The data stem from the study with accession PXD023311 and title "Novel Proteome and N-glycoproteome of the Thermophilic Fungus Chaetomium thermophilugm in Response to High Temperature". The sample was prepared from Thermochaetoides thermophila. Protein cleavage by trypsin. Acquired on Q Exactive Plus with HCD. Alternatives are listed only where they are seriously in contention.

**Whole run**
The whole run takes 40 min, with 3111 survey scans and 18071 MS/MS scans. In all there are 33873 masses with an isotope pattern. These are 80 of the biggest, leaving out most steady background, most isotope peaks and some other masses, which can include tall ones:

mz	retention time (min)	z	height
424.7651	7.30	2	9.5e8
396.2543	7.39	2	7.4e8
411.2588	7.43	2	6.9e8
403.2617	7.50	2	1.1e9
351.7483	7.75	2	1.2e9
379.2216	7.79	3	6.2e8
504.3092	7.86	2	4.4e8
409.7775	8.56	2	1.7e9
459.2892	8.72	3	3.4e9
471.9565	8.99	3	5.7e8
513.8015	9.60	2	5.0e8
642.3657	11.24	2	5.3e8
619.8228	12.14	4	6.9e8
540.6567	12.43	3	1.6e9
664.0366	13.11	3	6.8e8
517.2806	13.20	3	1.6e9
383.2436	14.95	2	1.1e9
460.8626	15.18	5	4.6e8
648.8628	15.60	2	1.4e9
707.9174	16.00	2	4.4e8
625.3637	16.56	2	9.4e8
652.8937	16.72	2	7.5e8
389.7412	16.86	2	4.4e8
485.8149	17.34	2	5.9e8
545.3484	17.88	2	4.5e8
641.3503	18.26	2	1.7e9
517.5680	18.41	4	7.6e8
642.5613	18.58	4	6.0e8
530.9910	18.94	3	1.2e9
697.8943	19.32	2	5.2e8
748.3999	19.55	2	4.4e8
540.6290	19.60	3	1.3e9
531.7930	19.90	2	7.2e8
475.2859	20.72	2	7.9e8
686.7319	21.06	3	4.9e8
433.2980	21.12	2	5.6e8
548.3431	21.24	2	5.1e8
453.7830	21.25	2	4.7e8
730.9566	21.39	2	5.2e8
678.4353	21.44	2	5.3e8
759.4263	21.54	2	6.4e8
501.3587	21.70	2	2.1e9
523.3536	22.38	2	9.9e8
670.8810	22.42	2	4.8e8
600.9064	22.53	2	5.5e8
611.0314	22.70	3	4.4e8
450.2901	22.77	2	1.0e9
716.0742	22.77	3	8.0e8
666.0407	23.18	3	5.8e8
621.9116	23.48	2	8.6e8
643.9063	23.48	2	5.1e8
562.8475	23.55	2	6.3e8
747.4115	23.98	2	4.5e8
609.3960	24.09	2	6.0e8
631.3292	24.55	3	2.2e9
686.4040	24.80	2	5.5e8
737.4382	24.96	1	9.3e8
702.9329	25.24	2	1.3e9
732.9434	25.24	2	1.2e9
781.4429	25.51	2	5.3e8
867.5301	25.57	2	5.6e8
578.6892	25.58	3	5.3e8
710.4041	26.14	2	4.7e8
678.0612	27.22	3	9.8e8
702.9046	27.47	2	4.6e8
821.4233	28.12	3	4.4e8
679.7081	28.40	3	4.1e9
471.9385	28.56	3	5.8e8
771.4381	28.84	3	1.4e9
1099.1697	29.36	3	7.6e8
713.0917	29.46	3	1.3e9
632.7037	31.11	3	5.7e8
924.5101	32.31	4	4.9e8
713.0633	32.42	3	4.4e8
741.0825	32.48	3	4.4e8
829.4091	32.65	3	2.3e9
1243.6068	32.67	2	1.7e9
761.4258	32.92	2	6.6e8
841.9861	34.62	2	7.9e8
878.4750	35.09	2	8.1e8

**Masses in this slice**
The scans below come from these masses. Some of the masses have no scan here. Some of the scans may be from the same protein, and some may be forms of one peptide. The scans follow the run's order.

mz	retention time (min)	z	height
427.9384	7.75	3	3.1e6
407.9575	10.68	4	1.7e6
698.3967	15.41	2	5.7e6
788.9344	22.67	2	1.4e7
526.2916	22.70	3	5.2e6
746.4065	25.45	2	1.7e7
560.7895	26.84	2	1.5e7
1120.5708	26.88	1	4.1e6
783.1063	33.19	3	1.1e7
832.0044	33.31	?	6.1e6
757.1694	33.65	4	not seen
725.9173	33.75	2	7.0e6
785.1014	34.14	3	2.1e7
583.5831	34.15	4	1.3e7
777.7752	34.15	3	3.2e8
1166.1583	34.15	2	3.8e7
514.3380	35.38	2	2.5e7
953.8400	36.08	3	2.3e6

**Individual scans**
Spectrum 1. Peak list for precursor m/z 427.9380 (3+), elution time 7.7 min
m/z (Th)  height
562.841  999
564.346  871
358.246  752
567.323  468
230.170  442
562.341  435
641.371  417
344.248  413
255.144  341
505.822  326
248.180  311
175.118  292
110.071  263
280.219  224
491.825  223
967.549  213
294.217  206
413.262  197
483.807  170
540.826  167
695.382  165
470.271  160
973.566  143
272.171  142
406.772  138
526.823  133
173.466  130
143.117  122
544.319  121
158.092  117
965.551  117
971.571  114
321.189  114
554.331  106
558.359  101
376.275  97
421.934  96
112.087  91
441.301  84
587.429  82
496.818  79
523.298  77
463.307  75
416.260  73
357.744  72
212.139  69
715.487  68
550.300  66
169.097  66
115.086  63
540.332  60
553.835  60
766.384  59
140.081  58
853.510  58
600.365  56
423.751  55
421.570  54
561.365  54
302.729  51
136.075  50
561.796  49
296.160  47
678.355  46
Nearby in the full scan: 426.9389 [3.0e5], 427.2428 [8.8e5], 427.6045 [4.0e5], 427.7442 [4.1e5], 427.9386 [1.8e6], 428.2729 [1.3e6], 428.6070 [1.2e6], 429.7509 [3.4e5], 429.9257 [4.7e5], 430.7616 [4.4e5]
Annotated peaks:
175.118 y1+
272.171 y2+
470.271 y4+
567.323 y5+
695.382 y6+
587.429 b1+
294.217 b1++
715.487 b2+
358.246 b2++
406.772 b3++
505.822 b5++
158.092 y1-NH3+
255.144 y2-NH3+
550.300 y5-NH3+
678.355 y6-NH3+
496.818 b5-H2O++
421.934 precursor-H2O+++
296.160 int(PPT)
112.087 immonium R-NH3
230.170 whole tag
Top hit: (+229.16)-K(+229.16)QPPTPR, probability 99%
Protein: LIM-domain binding protein-domain-containing protein (CTHT_0004980, G0RY08, Chaetomium thermophilum)

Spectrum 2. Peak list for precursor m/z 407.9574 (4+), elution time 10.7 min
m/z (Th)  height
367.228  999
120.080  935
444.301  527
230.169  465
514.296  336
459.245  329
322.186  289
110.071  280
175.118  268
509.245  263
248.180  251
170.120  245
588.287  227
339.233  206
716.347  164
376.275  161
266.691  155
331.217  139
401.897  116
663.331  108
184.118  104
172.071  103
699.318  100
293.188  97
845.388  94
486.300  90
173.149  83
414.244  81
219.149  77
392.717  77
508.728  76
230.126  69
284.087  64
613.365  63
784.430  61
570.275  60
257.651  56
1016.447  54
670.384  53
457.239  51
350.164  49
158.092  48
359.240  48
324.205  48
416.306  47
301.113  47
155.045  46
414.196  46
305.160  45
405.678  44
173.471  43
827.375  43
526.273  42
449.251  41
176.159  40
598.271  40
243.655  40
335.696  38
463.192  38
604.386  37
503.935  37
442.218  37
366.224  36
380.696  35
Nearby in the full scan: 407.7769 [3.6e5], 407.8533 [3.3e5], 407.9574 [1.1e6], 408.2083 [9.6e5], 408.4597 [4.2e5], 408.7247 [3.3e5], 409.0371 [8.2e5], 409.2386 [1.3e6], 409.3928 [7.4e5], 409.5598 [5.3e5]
Annotated peaks:
175.118 y1+
322.186 y2+
459.245 y3+
230.126 y3++
588.287 y4+
716.347 y5+
845.388 y6+
1016.447 y8+
508.728 y8++
367.228 b1+
184.118 b1++
514.296 b2+
257.651 b2++
613.365 b3+
670.384 b4+
335.696 b4++
784.430 b5+
392.717 b5++
457.239 b6++
158.092 y1-NH3+
305.160 y2-NH3+
442.218 y3-NH3+
570.275 y4-H2O+
699.318 y5-NH3+
350.164 y5-NH3++
827.375 y6-H2O+
414.196 y6-H2O++
339.233 a1+
486.300 a2+
172.071 int(GN)
301.113 int(GNE)
110.071 immonium H
120.080 immonium F
230.169 whole tag
Top hit: (+229.16)-HFVGNEQEHFR, probability 99%
Protein: beta-glucosidase (CTHT_0010430, G0S0L4, Chaetomium thermophilum)

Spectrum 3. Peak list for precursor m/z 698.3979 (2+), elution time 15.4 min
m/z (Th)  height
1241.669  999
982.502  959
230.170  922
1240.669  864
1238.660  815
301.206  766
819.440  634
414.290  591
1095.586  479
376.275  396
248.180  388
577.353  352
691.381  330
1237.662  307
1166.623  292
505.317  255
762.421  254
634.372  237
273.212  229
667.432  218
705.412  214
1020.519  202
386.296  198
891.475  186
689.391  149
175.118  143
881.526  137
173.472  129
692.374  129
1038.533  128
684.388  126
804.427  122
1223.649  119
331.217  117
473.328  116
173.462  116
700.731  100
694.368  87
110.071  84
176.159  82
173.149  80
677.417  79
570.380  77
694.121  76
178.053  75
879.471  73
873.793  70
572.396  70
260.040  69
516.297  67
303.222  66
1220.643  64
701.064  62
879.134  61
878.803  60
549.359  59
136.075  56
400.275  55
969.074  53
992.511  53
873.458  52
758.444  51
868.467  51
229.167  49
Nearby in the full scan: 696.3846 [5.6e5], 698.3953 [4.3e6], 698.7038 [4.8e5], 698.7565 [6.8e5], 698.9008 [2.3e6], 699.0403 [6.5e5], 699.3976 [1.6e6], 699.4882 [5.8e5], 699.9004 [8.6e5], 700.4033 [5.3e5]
Annotated peaks:
376.275 y1+
505.317 y2+
691.381 y4+
819.440 y6+
982.502 y7+
1095.586 y8+
301.206 b1+
414.290 b2+
577.353 b3+
634.372 b4+
705.412 b5+
891.475 b7+
1020.519 b8+
873.458 b7-H2O+
273.212 a1+
386.296 a2+
549.359 a3+
677.417 a5+
689.391 precursor-H2O++
136.075 immonium Y
230.170 whole tag
Top hit: (+229.16)-AIYGAGEEK(+229.16), probability 99%
Protein: Nascent polypeptide-associated complex subunit beta (CTHT_0014390, G0S1Q0, Chaetomium thermophilum)

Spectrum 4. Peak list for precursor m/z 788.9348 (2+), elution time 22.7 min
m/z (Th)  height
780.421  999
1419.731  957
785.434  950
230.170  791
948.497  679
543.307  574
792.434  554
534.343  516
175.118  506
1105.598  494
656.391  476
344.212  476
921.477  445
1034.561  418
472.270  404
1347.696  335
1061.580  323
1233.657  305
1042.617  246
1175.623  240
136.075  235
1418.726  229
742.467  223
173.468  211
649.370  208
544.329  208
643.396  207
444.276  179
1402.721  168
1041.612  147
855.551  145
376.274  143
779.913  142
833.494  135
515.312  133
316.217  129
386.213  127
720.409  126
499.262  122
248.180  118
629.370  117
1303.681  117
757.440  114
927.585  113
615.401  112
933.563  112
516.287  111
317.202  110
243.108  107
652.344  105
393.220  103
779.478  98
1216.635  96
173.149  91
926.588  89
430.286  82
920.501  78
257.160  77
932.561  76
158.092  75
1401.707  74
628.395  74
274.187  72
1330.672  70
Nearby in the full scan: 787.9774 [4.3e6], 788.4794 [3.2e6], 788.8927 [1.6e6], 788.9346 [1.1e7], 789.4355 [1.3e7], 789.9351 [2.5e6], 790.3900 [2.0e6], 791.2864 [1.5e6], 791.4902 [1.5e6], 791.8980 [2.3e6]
Annotated peaks:
175.118 y1+
274.187 y2+
516.287 y4+
629.370 y5+
792.434 y6+
921.477 y7+
1034.561 y8+
1105.598 y9+
1233.657 y10+
344.212 b1+
472.270 b2+
543.307 b3+
656.391 b4+
785.434 b5+
948.497 b6+
1061.580 b7+
1175.623 b8+
1303.681 b9+
158.092 y1-NH3+
257.160 y2-NH3+
499.262 y4-NH3+
1216.635 y10-NH3+
316.217 a1+
444.276 a2+
515.312 a3+
628.395 a4+
757.440 a5+
920.501 a6+
780.421 precursor-NH3++
243.108 int(NQ)
136.075 immonium Y
230.170 whole tag
Top hit: (+229.16)-NQAIEYLNQVR, probability 99%
Protein: Exportin-T (CTHT_0070330, G0SHK4, Chaetomium thermophilum)

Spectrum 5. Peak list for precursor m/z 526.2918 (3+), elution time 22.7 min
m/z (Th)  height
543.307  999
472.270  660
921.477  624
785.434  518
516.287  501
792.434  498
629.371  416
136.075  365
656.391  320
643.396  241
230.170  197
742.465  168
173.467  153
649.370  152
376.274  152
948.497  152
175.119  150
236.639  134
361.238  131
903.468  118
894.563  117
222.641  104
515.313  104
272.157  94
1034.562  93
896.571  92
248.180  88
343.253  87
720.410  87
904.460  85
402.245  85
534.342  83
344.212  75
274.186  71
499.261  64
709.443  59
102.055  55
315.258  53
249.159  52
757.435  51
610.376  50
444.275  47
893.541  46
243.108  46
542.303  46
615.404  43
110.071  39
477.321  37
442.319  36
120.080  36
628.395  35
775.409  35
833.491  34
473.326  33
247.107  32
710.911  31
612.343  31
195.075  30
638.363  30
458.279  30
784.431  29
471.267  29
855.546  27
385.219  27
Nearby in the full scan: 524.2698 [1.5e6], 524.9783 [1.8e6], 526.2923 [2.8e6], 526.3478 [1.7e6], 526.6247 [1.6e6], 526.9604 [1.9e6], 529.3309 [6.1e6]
Same neutral mass as scan 4, at another charge and at about the same time. Shared peaks include scan 4's b6+, y1+, y2+, y4+, y5+, y6+, y7+ and y8+.
Annotated peaks:
175.119 y1+
274.186 y2+
402.245 y3+
516.287 y4+
629.371 y5+
792.434 y6+
921.477 y7+
1034.562 y8+
344.212 b1+
472.270 b2+
543.307 b3+
656.391 b4+
785.434 b5+
948.497 b6+
385.219 y3-NH3+
499.261 y4-NH3+
612.343 y5-NH3+
775.409 y6-NH3+
903.468 y7-H2O+
444.275 a2+
515.313 a3+
628.395 a4+
757.435 a5+
243.108 int(NQ)
102.055 immonium E
136.075 immonium Y
230.170 whole tag
Top hit: (+229.16)-NQAIEYLNQVR, probability 99%
Protein: Exportin-T (CTHT_0070330, G0SHK4, Chaetomium thermophilum)

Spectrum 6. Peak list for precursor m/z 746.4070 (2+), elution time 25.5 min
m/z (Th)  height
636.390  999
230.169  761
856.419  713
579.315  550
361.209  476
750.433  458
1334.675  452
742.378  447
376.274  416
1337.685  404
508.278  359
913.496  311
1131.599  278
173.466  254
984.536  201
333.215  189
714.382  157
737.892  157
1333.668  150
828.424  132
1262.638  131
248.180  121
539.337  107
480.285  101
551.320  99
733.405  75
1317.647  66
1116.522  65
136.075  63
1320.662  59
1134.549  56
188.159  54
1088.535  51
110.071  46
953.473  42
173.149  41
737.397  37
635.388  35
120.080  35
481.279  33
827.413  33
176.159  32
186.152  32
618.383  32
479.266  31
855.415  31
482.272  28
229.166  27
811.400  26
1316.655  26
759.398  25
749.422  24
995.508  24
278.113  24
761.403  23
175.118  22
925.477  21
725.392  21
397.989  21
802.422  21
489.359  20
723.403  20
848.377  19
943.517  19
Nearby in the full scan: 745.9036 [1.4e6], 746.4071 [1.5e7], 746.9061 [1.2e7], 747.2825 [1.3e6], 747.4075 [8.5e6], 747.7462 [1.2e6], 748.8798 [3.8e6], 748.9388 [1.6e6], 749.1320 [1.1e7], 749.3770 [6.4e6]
Annotated peaks:
376.274 y1+
539.337 y2+
636.390 y3+
750.433 y4+
913.496 y5+
984.536 y6+
1131.599 y7+
361.209 b1+
508.278 b2+
579.315 b3+
742.378 b4+
856.419 b5+
953.473 b6+
618.383 y3-H2O+
733.405 y4-NH3+
333.215 a1+
480.285 a2+
551.320 a3+
714.382 a4+
828.424 a5+
925.477 a6+
737.397 precursor-H2O++
737.892 precursor-NH3++
278.113 int(YN)
120.080 immonium F
136.075 immonium Y
230.169 whole tag
Top hit: (+229.16)-MFAYNPYK(+229.16), probability 99%
Protein: threonine--tRNA ligase (CTHT_0048800, G0SB41, Chaetomium thermophilum)

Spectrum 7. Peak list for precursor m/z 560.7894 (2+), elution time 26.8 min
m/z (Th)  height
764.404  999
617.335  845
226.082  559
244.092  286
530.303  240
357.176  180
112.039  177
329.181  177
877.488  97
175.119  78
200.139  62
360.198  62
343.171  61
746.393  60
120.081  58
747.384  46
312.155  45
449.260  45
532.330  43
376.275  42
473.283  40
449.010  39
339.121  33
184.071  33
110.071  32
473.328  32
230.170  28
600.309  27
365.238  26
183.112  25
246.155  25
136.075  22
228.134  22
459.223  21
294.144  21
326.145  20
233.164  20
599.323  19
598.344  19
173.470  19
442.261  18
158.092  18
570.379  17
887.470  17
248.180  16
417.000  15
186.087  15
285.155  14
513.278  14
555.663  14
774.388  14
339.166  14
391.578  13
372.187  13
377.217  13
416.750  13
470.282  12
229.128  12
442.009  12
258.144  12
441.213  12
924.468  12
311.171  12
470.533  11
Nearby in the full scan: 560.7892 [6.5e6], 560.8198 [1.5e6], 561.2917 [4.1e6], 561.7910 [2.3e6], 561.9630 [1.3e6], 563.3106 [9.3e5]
Annotated peaks:
175.119 y1+
246.155 y2+
360.198 y3+
473.283 y4+
530.303 y5+
617.335 y6+
764.404 y7+
877.488 y8+
244.092 b2+
357.176 b3+
158.092 y1-NH3+
229.128 y2-NH3+
343.171 y3-NH3+
513.278 y5-NH3+
599.323 y6-H2O+
600.309 y6-NH3+
746.393 y7-H2O+
747.384 y7-NH3+
226.082 b2-H2O+
339.166 b3-H2O+
329.181 a3+
186.087 int(NA)
200.139 int(NL-CO)
228.134 int(NL)
258.144 int(SGI)
285.155 int(GIN)
372.187 int(SGIN)
120.081 immonium F
Top hit: (+42.01)-SNLFSGINAR, probability 99%
Protein: Maintenance of ploidy protein mob2 (CTHT_0052780, G0SDS1, Chaetomium thermophilum)

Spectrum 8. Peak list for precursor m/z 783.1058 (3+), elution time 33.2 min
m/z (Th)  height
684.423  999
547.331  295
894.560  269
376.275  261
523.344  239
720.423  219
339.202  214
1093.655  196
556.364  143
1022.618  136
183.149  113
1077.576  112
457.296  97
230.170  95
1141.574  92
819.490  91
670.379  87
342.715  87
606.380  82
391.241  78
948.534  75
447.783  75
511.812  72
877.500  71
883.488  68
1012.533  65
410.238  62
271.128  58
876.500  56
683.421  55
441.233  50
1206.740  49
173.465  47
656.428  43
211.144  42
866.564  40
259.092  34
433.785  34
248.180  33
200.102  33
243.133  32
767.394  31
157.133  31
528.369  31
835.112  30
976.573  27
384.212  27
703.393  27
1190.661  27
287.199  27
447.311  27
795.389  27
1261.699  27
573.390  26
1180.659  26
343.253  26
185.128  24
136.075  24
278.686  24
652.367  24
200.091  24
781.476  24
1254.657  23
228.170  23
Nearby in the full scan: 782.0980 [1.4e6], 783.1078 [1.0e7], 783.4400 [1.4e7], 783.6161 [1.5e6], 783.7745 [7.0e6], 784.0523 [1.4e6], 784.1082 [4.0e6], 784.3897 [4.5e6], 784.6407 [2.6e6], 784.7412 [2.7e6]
Annotated peaks:
376.275 y1+
523.344 y2+
670.379 y3+
883.488 y5+
1012.533 y6+
1141.574 y7+
1254.657 y8+
343.253 b1+
457.296 b2+
556.364 b3+
684.423 b4+
781.476 b5+
894.560 b6+
1022.618 b7+
1093.655 b8+
1206.740 b9+
606.380 y3-CH4SO+
652.367 y3-H2O+
720.423 y4-CH4SO+
767.394 y4-NH3+
819.490 y5-CH4SO+
948.534 y6-CH4SO+
1077.576 y7-CH4SO+
1190.661 y8-CH4SO+
1261.699 y9-CH4SO+
528.369 a3+
656.428 a4+
866.564 a6+
157.133 int(AI-CO)
183.149 int(PI-CO)
185.128 int(AI)
200.102 int(QA)
211.144 int(PI)
243.133 int(IE)
259.092 int(EE)
339.202 int(QPI)
410.238 int(PIQA)
230.170 whole tag
Top hit: (+229.16)-LNVQPIQAIEEVNM(+15.99)FK(+229.16), probability 99%
Protein: Nascent polypeptide-associated complex subunit beta (CTHT_0014390, G0S1Q0, Chaetomium thermophilum)

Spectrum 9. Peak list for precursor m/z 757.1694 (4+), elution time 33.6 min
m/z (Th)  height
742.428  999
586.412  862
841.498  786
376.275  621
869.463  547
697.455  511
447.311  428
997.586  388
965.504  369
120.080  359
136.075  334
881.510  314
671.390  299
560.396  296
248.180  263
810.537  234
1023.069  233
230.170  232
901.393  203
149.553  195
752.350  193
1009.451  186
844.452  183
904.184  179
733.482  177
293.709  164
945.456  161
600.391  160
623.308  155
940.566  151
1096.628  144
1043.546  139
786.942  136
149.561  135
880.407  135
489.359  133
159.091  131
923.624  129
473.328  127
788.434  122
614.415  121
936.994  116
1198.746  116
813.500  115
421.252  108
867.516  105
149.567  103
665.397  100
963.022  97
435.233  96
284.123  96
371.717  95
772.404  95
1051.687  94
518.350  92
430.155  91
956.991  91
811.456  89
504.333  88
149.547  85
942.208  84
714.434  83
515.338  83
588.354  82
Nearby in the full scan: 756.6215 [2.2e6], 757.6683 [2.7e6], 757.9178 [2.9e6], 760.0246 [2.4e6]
Annotated peaks:
376.275 y1+
447.311 y2+
560.396 y3+
697.455 y4+
810.537 y5+
923.624 y6+
1051.687 y7+
1198.746 y8+
665.397 y9++
786.942 y11++
844.452 y12++
936.994 y14++
965.504 y15++
1043.546 y17++
671.390 b5+
742.428 b6+
841.498 b7+
940.566 b8+
997.586 b9+
956.991 y15-NH3++
714.434 a6+
813.500 a7+
120.080 immonium F
230.170 whole tag
Top hit: (+229.16)-VDGIGAVVGVGGQDNEMFQLIHLAK(+229.16), probability 99%
Protein: WD40 repeat-containing protein (CTHT_0054880, G0SBV0, Chaetomium thermophilum)

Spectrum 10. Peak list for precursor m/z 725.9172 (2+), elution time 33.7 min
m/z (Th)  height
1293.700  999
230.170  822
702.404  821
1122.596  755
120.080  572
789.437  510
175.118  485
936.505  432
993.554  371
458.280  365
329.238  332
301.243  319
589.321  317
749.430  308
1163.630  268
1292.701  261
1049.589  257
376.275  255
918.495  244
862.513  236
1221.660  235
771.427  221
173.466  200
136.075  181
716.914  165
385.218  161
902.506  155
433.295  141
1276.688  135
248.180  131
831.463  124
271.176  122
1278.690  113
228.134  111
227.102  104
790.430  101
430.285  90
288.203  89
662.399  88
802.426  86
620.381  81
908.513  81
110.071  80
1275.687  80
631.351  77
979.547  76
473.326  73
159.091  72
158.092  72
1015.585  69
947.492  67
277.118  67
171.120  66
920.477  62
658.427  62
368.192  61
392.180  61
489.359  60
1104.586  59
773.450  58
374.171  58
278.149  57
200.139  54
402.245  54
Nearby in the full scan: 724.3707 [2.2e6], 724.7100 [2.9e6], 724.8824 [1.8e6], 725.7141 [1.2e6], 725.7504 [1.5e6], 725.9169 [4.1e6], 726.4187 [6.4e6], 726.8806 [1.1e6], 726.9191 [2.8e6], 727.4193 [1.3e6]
Annotated peaks:
175.118 y1+
288.203 y2+
402.245 y3+
662.399 y5+
749.430 y6+
862.513 y7+
993.554 y8+
1122.596 y9+
329.238 b1+
458.280 b2+
589.321 b3+
702.404 b4+
789.437 b5+
936.505 b6+
1049.589 b7+
1163.630 b8+
158.092 y1-NH3+
271.176 y2-NH3+
385.218 y3-NH3+
1104.586 y9-H2O+
771.427 b5-H2O+
918.495 b6-H2O+
301.243 a1+
430.285 a2+
908.513 a6+
716.914 precursor-H2O++
200.139 int(LN-CO)
228.134 int(LN)
120.080 immonium F
230.170 whole tag
Top hit: (+229.16)-VEMISFLNLR, probability 99%
Protein: Exportin-T (CTHT_0070330, G0SHK4, Chaetomium thermophilum)

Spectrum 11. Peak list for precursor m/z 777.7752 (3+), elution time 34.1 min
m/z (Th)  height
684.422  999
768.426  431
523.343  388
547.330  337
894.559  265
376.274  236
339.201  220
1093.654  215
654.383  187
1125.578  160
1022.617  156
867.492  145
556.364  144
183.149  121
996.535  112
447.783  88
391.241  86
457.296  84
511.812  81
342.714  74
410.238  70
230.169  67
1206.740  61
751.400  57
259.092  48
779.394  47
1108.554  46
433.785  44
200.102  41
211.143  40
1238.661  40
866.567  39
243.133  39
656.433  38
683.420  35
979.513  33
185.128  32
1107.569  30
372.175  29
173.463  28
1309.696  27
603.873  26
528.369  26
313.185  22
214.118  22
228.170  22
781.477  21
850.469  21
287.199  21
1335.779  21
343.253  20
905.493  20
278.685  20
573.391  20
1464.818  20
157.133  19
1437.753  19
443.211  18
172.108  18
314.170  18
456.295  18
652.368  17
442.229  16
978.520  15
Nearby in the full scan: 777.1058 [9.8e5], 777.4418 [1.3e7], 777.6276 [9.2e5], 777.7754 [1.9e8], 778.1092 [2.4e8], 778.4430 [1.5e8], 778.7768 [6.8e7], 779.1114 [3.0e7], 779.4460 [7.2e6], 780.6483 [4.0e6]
Against scan 8, the neutral mass is about 15.99 Da lighter. The peaks in common include that scan's b4+, b5+, b6+, b7+, b8+, b9+, y1+ and y2+. Moved by the same mass: that scan's y3+ to 654.383, y5+ to 867.492, y6+ to 996.535, y7+ to 1125.578, y8+ to 1238.661.
Annotated peaks:
376.274 y1+
523.343 y2+
654.383 y3+
768.426 y4+
867.492 y5+
996.535 y6+
1125.578 y7+
1238.661 y8+
1309.696 y9+
1437.753 y10+
343.253 b1+
457.296 b2+
556.364 b3+
684.422 b4+
781.477 b5+
894.559 b6+
1022.617 b7+
1093.654 b8+
1206.740 b9+
1335.779 b10+
1464.818 b11+
751.400 y4-NH3+
850.469 y5-NH3+
978.520 y6-H2O+
979.513 y6-NH3+
1107.569 y7-H2O+
1108.554 y7-NH3+
528.369 a3+
866.567 a6+
157.133 int(AI-CO)
172.108 int(QA-CO)
183.149 int(PI-CO)
185.128 int(AI)
200.102 int(QA)
211.143 int(PI)
214.118 int(NV)
243.133 int(IE)
259.092 int(EE)
313.185 int(IQA)
314.170 int(AIE)
339.201 int(QPI)
372.175 int(IEE)
410.238 int(PIQA)
442.229 int(QAIE)
443.211 int(AIEE)
652.368 int(PIQAIE)
230.169 whole tag
Top hit: (+229.16)-LNVQPIQAIEEVNMFK(+229.16), probability 99%
Protein: Nascent polypeptide-associated complex subunit beta (CTHT_0014390, G0S1Q0, Chaetomium thermophilum)

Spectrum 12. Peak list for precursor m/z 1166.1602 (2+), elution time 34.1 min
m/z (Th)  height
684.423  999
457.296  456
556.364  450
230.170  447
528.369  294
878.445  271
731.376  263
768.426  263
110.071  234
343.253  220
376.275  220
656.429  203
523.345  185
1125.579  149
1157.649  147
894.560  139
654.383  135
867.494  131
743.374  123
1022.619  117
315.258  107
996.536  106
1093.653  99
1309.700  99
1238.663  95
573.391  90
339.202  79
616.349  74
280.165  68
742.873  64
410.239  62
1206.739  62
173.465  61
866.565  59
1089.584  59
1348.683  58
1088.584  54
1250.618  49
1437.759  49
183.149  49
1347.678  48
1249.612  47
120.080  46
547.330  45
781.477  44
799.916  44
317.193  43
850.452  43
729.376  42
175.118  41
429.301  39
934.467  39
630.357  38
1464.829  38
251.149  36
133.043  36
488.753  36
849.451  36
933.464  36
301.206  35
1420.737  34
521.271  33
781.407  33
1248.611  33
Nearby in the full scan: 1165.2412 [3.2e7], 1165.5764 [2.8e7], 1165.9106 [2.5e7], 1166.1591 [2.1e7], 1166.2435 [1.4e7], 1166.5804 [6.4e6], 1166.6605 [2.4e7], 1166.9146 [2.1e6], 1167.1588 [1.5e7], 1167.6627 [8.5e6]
Same neutral mass as scan 11, at another charge and at about the same time. Recurring here: that scan's y3+, y4+, y5+, y6+, y7+, y8+, y9+ and y10+.
Annotated peaks:
376.275 y1+
523.345 y2+
654.383 y3+
768.426 y4+
867.494 y5+
996.536 y6+
1125.579 y7+
1238.663 y8+
1309.700 y9+
1437.759 y10+
343.253 b1+
457.296 b2+
556.364 b3+
684.423 b4+
781.477 b5+
894.560 b6+
1022.619 b7+
1093.653 b8+
1206.739 b9+
1464.829 b11+
1420.737 y10-NH3+
315.258 a1+
429.301 a2+
528.369 a3+
656.429 a4+
866.565 a6+
1157.649 precursor-NH3++
339.202 int(QPI)
410.239 int(PIQA)
120.080 immonium F
230.170 whole tag
Top hit: (+229.16)-LNVQPIQAIEEVNMFK(+229.16), probability 99%
Protein: Nascent polypeptide-associated complex subunit beta (CTHT_0014390, G0S1Q0, Chaetomium thermophilum)
Probably co-isolated: (+229.16)-ATVDDFPLC(+57.02)VHLVSNEYEQLSSEALEAAR (3+), giving y1+ 175.118, y3+ 317.193, b4+ 616.349, y6+ 630.357, b5+ 731.376, b6+ 878.445, y9+ 933.464, b8+ 1088.584, b9+ 1248.611, b10+ 1347.678

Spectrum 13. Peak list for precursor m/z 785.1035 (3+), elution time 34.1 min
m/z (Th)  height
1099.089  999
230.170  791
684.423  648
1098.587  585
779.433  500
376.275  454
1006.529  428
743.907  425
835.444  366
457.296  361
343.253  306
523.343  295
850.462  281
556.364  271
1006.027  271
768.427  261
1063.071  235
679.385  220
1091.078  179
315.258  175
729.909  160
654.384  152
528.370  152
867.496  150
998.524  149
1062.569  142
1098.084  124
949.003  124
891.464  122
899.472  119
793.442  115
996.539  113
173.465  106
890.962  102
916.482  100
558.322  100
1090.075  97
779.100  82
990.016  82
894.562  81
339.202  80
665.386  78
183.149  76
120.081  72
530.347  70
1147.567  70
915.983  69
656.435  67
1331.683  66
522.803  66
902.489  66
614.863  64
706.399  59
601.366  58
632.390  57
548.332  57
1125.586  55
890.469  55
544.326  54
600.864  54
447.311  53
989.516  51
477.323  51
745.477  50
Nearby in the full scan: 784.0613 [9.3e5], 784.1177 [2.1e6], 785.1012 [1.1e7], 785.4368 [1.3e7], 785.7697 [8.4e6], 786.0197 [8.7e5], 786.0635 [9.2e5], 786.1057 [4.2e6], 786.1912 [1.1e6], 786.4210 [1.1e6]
Against scan 12, this peptide measures about 21.98 Da heavier. The peaks in common include scan 12's b4+, b6+, y1+, y2+, y3+, y4+, y5+ and y6+. Shifted by that mass: scan 12's y7+ to 1147.567, y9+ to 1331.683.
Annotated peaks:
376.275 y1+
523.343 y2+
654.384 y3+
768.427 y4+
867.496 y5+
996.539 y6+
1147.567 y7+
1331.683 y9+
835.444 y12++
899.472 y13++
949.003 y14++
1006.027 y15++
343.253 b1+
457.296 b2+
556.364 b3+
684.423 b4+
894.562 b6+
850.462 y5-NH3+
890.469 y13-H2O++
890.962 y13-NH3++
315.258 a1+
528.370 a3+
779.100 precursor-H2O+++
779.433 precursor-NH3+++
339.202 int(QPI)
120.081 immonium F
230.170 whole tag
891.464 y13-NH3++ M+1
1006.529 y15++ M+1
Top hit: (+229.16)-LNVQPIQAIEEVNMFK(+229.16) plus a sodium ion in place of a proton (+21.982 Da), site not determined, probability 90%
Protein: Nascent polypeptide-associated complex subunit beta (CTHT_0014390, G0S1Q0, Chaetomium thermophilum)

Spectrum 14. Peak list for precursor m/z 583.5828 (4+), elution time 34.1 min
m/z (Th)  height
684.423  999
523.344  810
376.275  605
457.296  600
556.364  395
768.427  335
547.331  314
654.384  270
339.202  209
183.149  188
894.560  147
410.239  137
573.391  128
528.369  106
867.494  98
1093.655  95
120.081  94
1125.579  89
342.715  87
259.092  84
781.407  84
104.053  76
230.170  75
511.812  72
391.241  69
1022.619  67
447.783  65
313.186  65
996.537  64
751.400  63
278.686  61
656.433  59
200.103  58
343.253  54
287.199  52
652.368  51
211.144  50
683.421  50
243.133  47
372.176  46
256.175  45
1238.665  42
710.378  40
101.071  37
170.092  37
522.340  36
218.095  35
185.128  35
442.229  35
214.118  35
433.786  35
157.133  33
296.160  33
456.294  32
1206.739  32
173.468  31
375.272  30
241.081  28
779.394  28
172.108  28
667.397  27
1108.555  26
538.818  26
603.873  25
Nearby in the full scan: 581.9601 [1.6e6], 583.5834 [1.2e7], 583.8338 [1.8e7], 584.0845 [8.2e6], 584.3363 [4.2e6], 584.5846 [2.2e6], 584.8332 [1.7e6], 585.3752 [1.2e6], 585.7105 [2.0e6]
The same neutral mass as scan 11, at another charge and at about the same time. Shared peaks include that scan's y1+, y2+, y3+, y4+, y5+, y6+, y7+ and y8+.
Annotated peaks:
376.275 y1+
523.344 y2+
654.384 y3+
768.427 y4+
867.494 y5+
996.537 y6+
1125.579 y7+
1238.665 y8+
343.253 b1+
457.296 b2+
556.364 b3+
684.423 b4+
894.560 b6+
1022.619 b7+
1093.655 b8+
1206.739 b9+
751.400 y4-NH3+
1108.555 y7-NH3+
710.378 y10-H2O++
667.397 b4-NH3+
528.369 a3+
157.133 int(AI-CO)
172.108 int(QA-CO)
183.149 int(PI-CO)
185.128 int(AI)
200.103 int(QA)
211.144 int(PI)
214.118 int(NV)
241.081 int(EE-H2O)
243.133 int(IE)
259.092 int(EE)
313.186 int(IQA)
339.202 int(QPI)
372.176 int(IEE)
410.239 int(PIQA)
442.229 int(QAIE)
652.368 int(PIQAIE)
101.071 immonium Q
104.053 immonium M
120.081 immonium F
230.170 whole tag
Top hit: (+229.16)-LNVQPIQAIEEVNMFK(+229.16), probability 99%
Protein: Nascent polypeptide-associated complex subunit beta (CTHT_0014390, G0S1Q0, Chaetomium thermophilum)

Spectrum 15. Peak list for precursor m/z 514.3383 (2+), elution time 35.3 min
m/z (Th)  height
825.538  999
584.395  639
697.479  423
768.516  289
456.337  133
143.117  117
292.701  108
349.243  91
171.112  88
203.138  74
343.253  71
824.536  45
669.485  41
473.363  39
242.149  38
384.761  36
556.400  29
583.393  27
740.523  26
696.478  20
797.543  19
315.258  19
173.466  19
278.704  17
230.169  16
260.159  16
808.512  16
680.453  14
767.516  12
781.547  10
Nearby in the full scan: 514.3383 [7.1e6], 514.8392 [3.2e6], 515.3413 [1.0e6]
Annotated peaks:
203.138 y2+
260.159 y3+
343.253 b1+
456.337 b2+
584.395 b3+
697.479 b4+
768.516 b5+
825.538 b6+
242.149 y3-H2O+
680.453 b4-NH3+
808.512 b6-NH3+
315.258 a1+
556.400 a3+
669.485 a4+
740.523 a5+
797.543 a6+
143.117 int(GL-CO)
171.112 int(GL)
230.169 whole tag
Top hit: (+229.16)-LLQLAGLA, probability 90%
Protein: Maintenance of ploidy protein mob2 (CTHT_0052780, G0SDS1, Chaetomium thermophilum)

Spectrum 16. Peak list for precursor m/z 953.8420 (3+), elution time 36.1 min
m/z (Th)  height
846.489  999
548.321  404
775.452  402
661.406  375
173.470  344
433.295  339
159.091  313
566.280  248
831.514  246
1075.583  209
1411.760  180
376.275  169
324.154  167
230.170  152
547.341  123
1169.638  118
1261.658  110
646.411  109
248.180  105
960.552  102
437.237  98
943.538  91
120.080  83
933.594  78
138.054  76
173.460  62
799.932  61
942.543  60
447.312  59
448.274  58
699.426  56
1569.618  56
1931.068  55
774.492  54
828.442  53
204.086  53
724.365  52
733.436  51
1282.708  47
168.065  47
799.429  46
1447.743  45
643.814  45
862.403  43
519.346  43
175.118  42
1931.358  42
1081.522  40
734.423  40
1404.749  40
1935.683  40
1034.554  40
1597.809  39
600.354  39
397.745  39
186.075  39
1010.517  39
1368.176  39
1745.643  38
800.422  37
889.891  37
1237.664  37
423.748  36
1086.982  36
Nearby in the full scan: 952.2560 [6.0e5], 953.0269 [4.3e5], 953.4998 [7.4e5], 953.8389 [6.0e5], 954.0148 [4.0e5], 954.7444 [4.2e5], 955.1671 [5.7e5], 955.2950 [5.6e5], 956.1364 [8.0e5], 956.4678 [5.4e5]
Annotated peaks:
376.275 y1+
433.295 y2+
548.321 y3+
661.406 y4+
774.492 y5+
831.514 y6+
960.552 y7+
1075.583 y8+
1261.658 y9+
1447.743 y10+
724.365 y10++
448.274 b2+
547.341 b3+
646.411 b4+
775.452 b5+
846.489 b6+
943.538 b7+
1169.638 b9+
1282.708 b10+
1411.760 b11+
942.543 y7-H2O+
519.346 a3+
324.154 int(PPE)
437.237 int(PPEL)
566.280 int(PPELE)
120.080 immonium F
159.091 immonium W
230.170 whole tag
Top hit: (+229.16)-AFVVEAPPELEWWDEGLIDGK(+229.16) picked at isotope +1, probability 99%
Protein: Putative U4/U6 small nuclear ribonucleoprotein (CTHT_0002950, G0RZH2, Chaetomium thermophilum)

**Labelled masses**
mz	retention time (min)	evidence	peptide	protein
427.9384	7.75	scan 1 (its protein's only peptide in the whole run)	(+229.16)-K(+229.16)QPPTPR	LIM-domain binding protein-domain-containing protein (G0RY08) (rests on one peptide)
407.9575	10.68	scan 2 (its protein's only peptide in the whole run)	(+229.16)-HFVGNEQEHFR	beta-glucosidase (G0S0L4) (rests on one peptide)
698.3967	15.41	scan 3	(+229.16)-AIYGAGEEK(+229.16)	Nascent polypeptide-associated complex subunit beta (G0S1Q0)
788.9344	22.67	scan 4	(+229.16)-NQAIEYLNQVR	Exportin-T (G0SHK4)
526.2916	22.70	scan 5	(+229.16)-NQAIEYLNQVR	Exportin-T (G0SHK4)
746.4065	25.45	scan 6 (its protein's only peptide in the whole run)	(+229.16)-MFAYNPYK(+229.16)	threonine--tRNA ligase (G0SB41) (rests on one peptide)
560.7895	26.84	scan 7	(+42.01)-SNLFSGINAR	Maintenance of ploidy protein mob2 (G0SDS1)
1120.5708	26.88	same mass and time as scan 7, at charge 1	(+42.01)-SNLFSGINAR	Maintenance of ploidy protein mob2 (G0SDS1)
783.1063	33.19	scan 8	(+229.16)-LNVQPIQAIEEVNM(+15.99)FK(+229.16)	Nascent polypeptide-associated complex subunit beta (G0S1Q0)
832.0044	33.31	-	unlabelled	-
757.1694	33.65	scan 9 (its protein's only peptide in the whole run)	(+229.16)-VDGIGAVVGVGGQDNEMFQLIHLAK(+229.16)	WD40 repeat-containing protein (G0SBV0) (rests on one peptide)
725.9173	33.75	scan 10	(+229.16)-VEMISFLNLR	Exportin-T (G0SHK4)
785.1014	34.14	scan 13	(+229.16)-LNVQPIQAIEEVNMFK(+229.16), carrying a sodium ion in place of a proton (+21.982 Da) at an undetermined site	Nascent polypeptide-associated complex subunit beta (G0S1Q0)
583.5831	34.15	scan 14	(+229.16)-LNVQPIQAIEEVNMFK(+229.16)	Nascent polypeptide-associated complex subunit beta (G0S1Q0)
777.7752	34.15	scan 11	(+229.16)-LNVQPIQAIEEVNMFK(+229.16)	Nascent polypeptide-associated complex subunit beta (G0S1Q0)
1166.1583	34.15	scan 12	(+229.16)-LNVQPIQAIEEVNMFK(+229.16)	Nascent polypeptide-associated complex subunit beta (G0S1Q0)
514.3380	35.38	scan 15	(+229.16)-LLQLAGLA	Maintenance of ploidy protein mob2 (G0SDS1)
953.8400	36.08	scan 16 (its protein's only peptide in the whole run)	(+229.16)-AFVVEAPPELEWWDEGLIDGK(+229.16) picked at isotope +1	Putative U4/U6 small nuclear ribonucleoprotein (G0RZH2) (rests on one peptide)

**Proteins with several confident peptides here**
- Scans 3, 8, 11, 12, 13 and 14: 2 peptides of Nascent polypeptide-associated complex subunit beta (CTHT_0014390, G0S1Q0, Chaetomium thermophilum). These scans cover residues 86-101 and 124-132 of its 215 residues.
- Scans 4, 5 and 10: 2 peptides of Exportin-T (CTHT_0070330, G0SHK4, Chaetomium thermophilum). These scans cover residues 23-33 and 275-284 of its 1054 residues.
- Scans 7 and 15: 2 peptides of Maintenance of ploidy protein mob2 (CTHT_0052780, G0SDS1, Chaetomium thermophilum). These scans cover residues 2-11 and 335-342 of its 342 residues.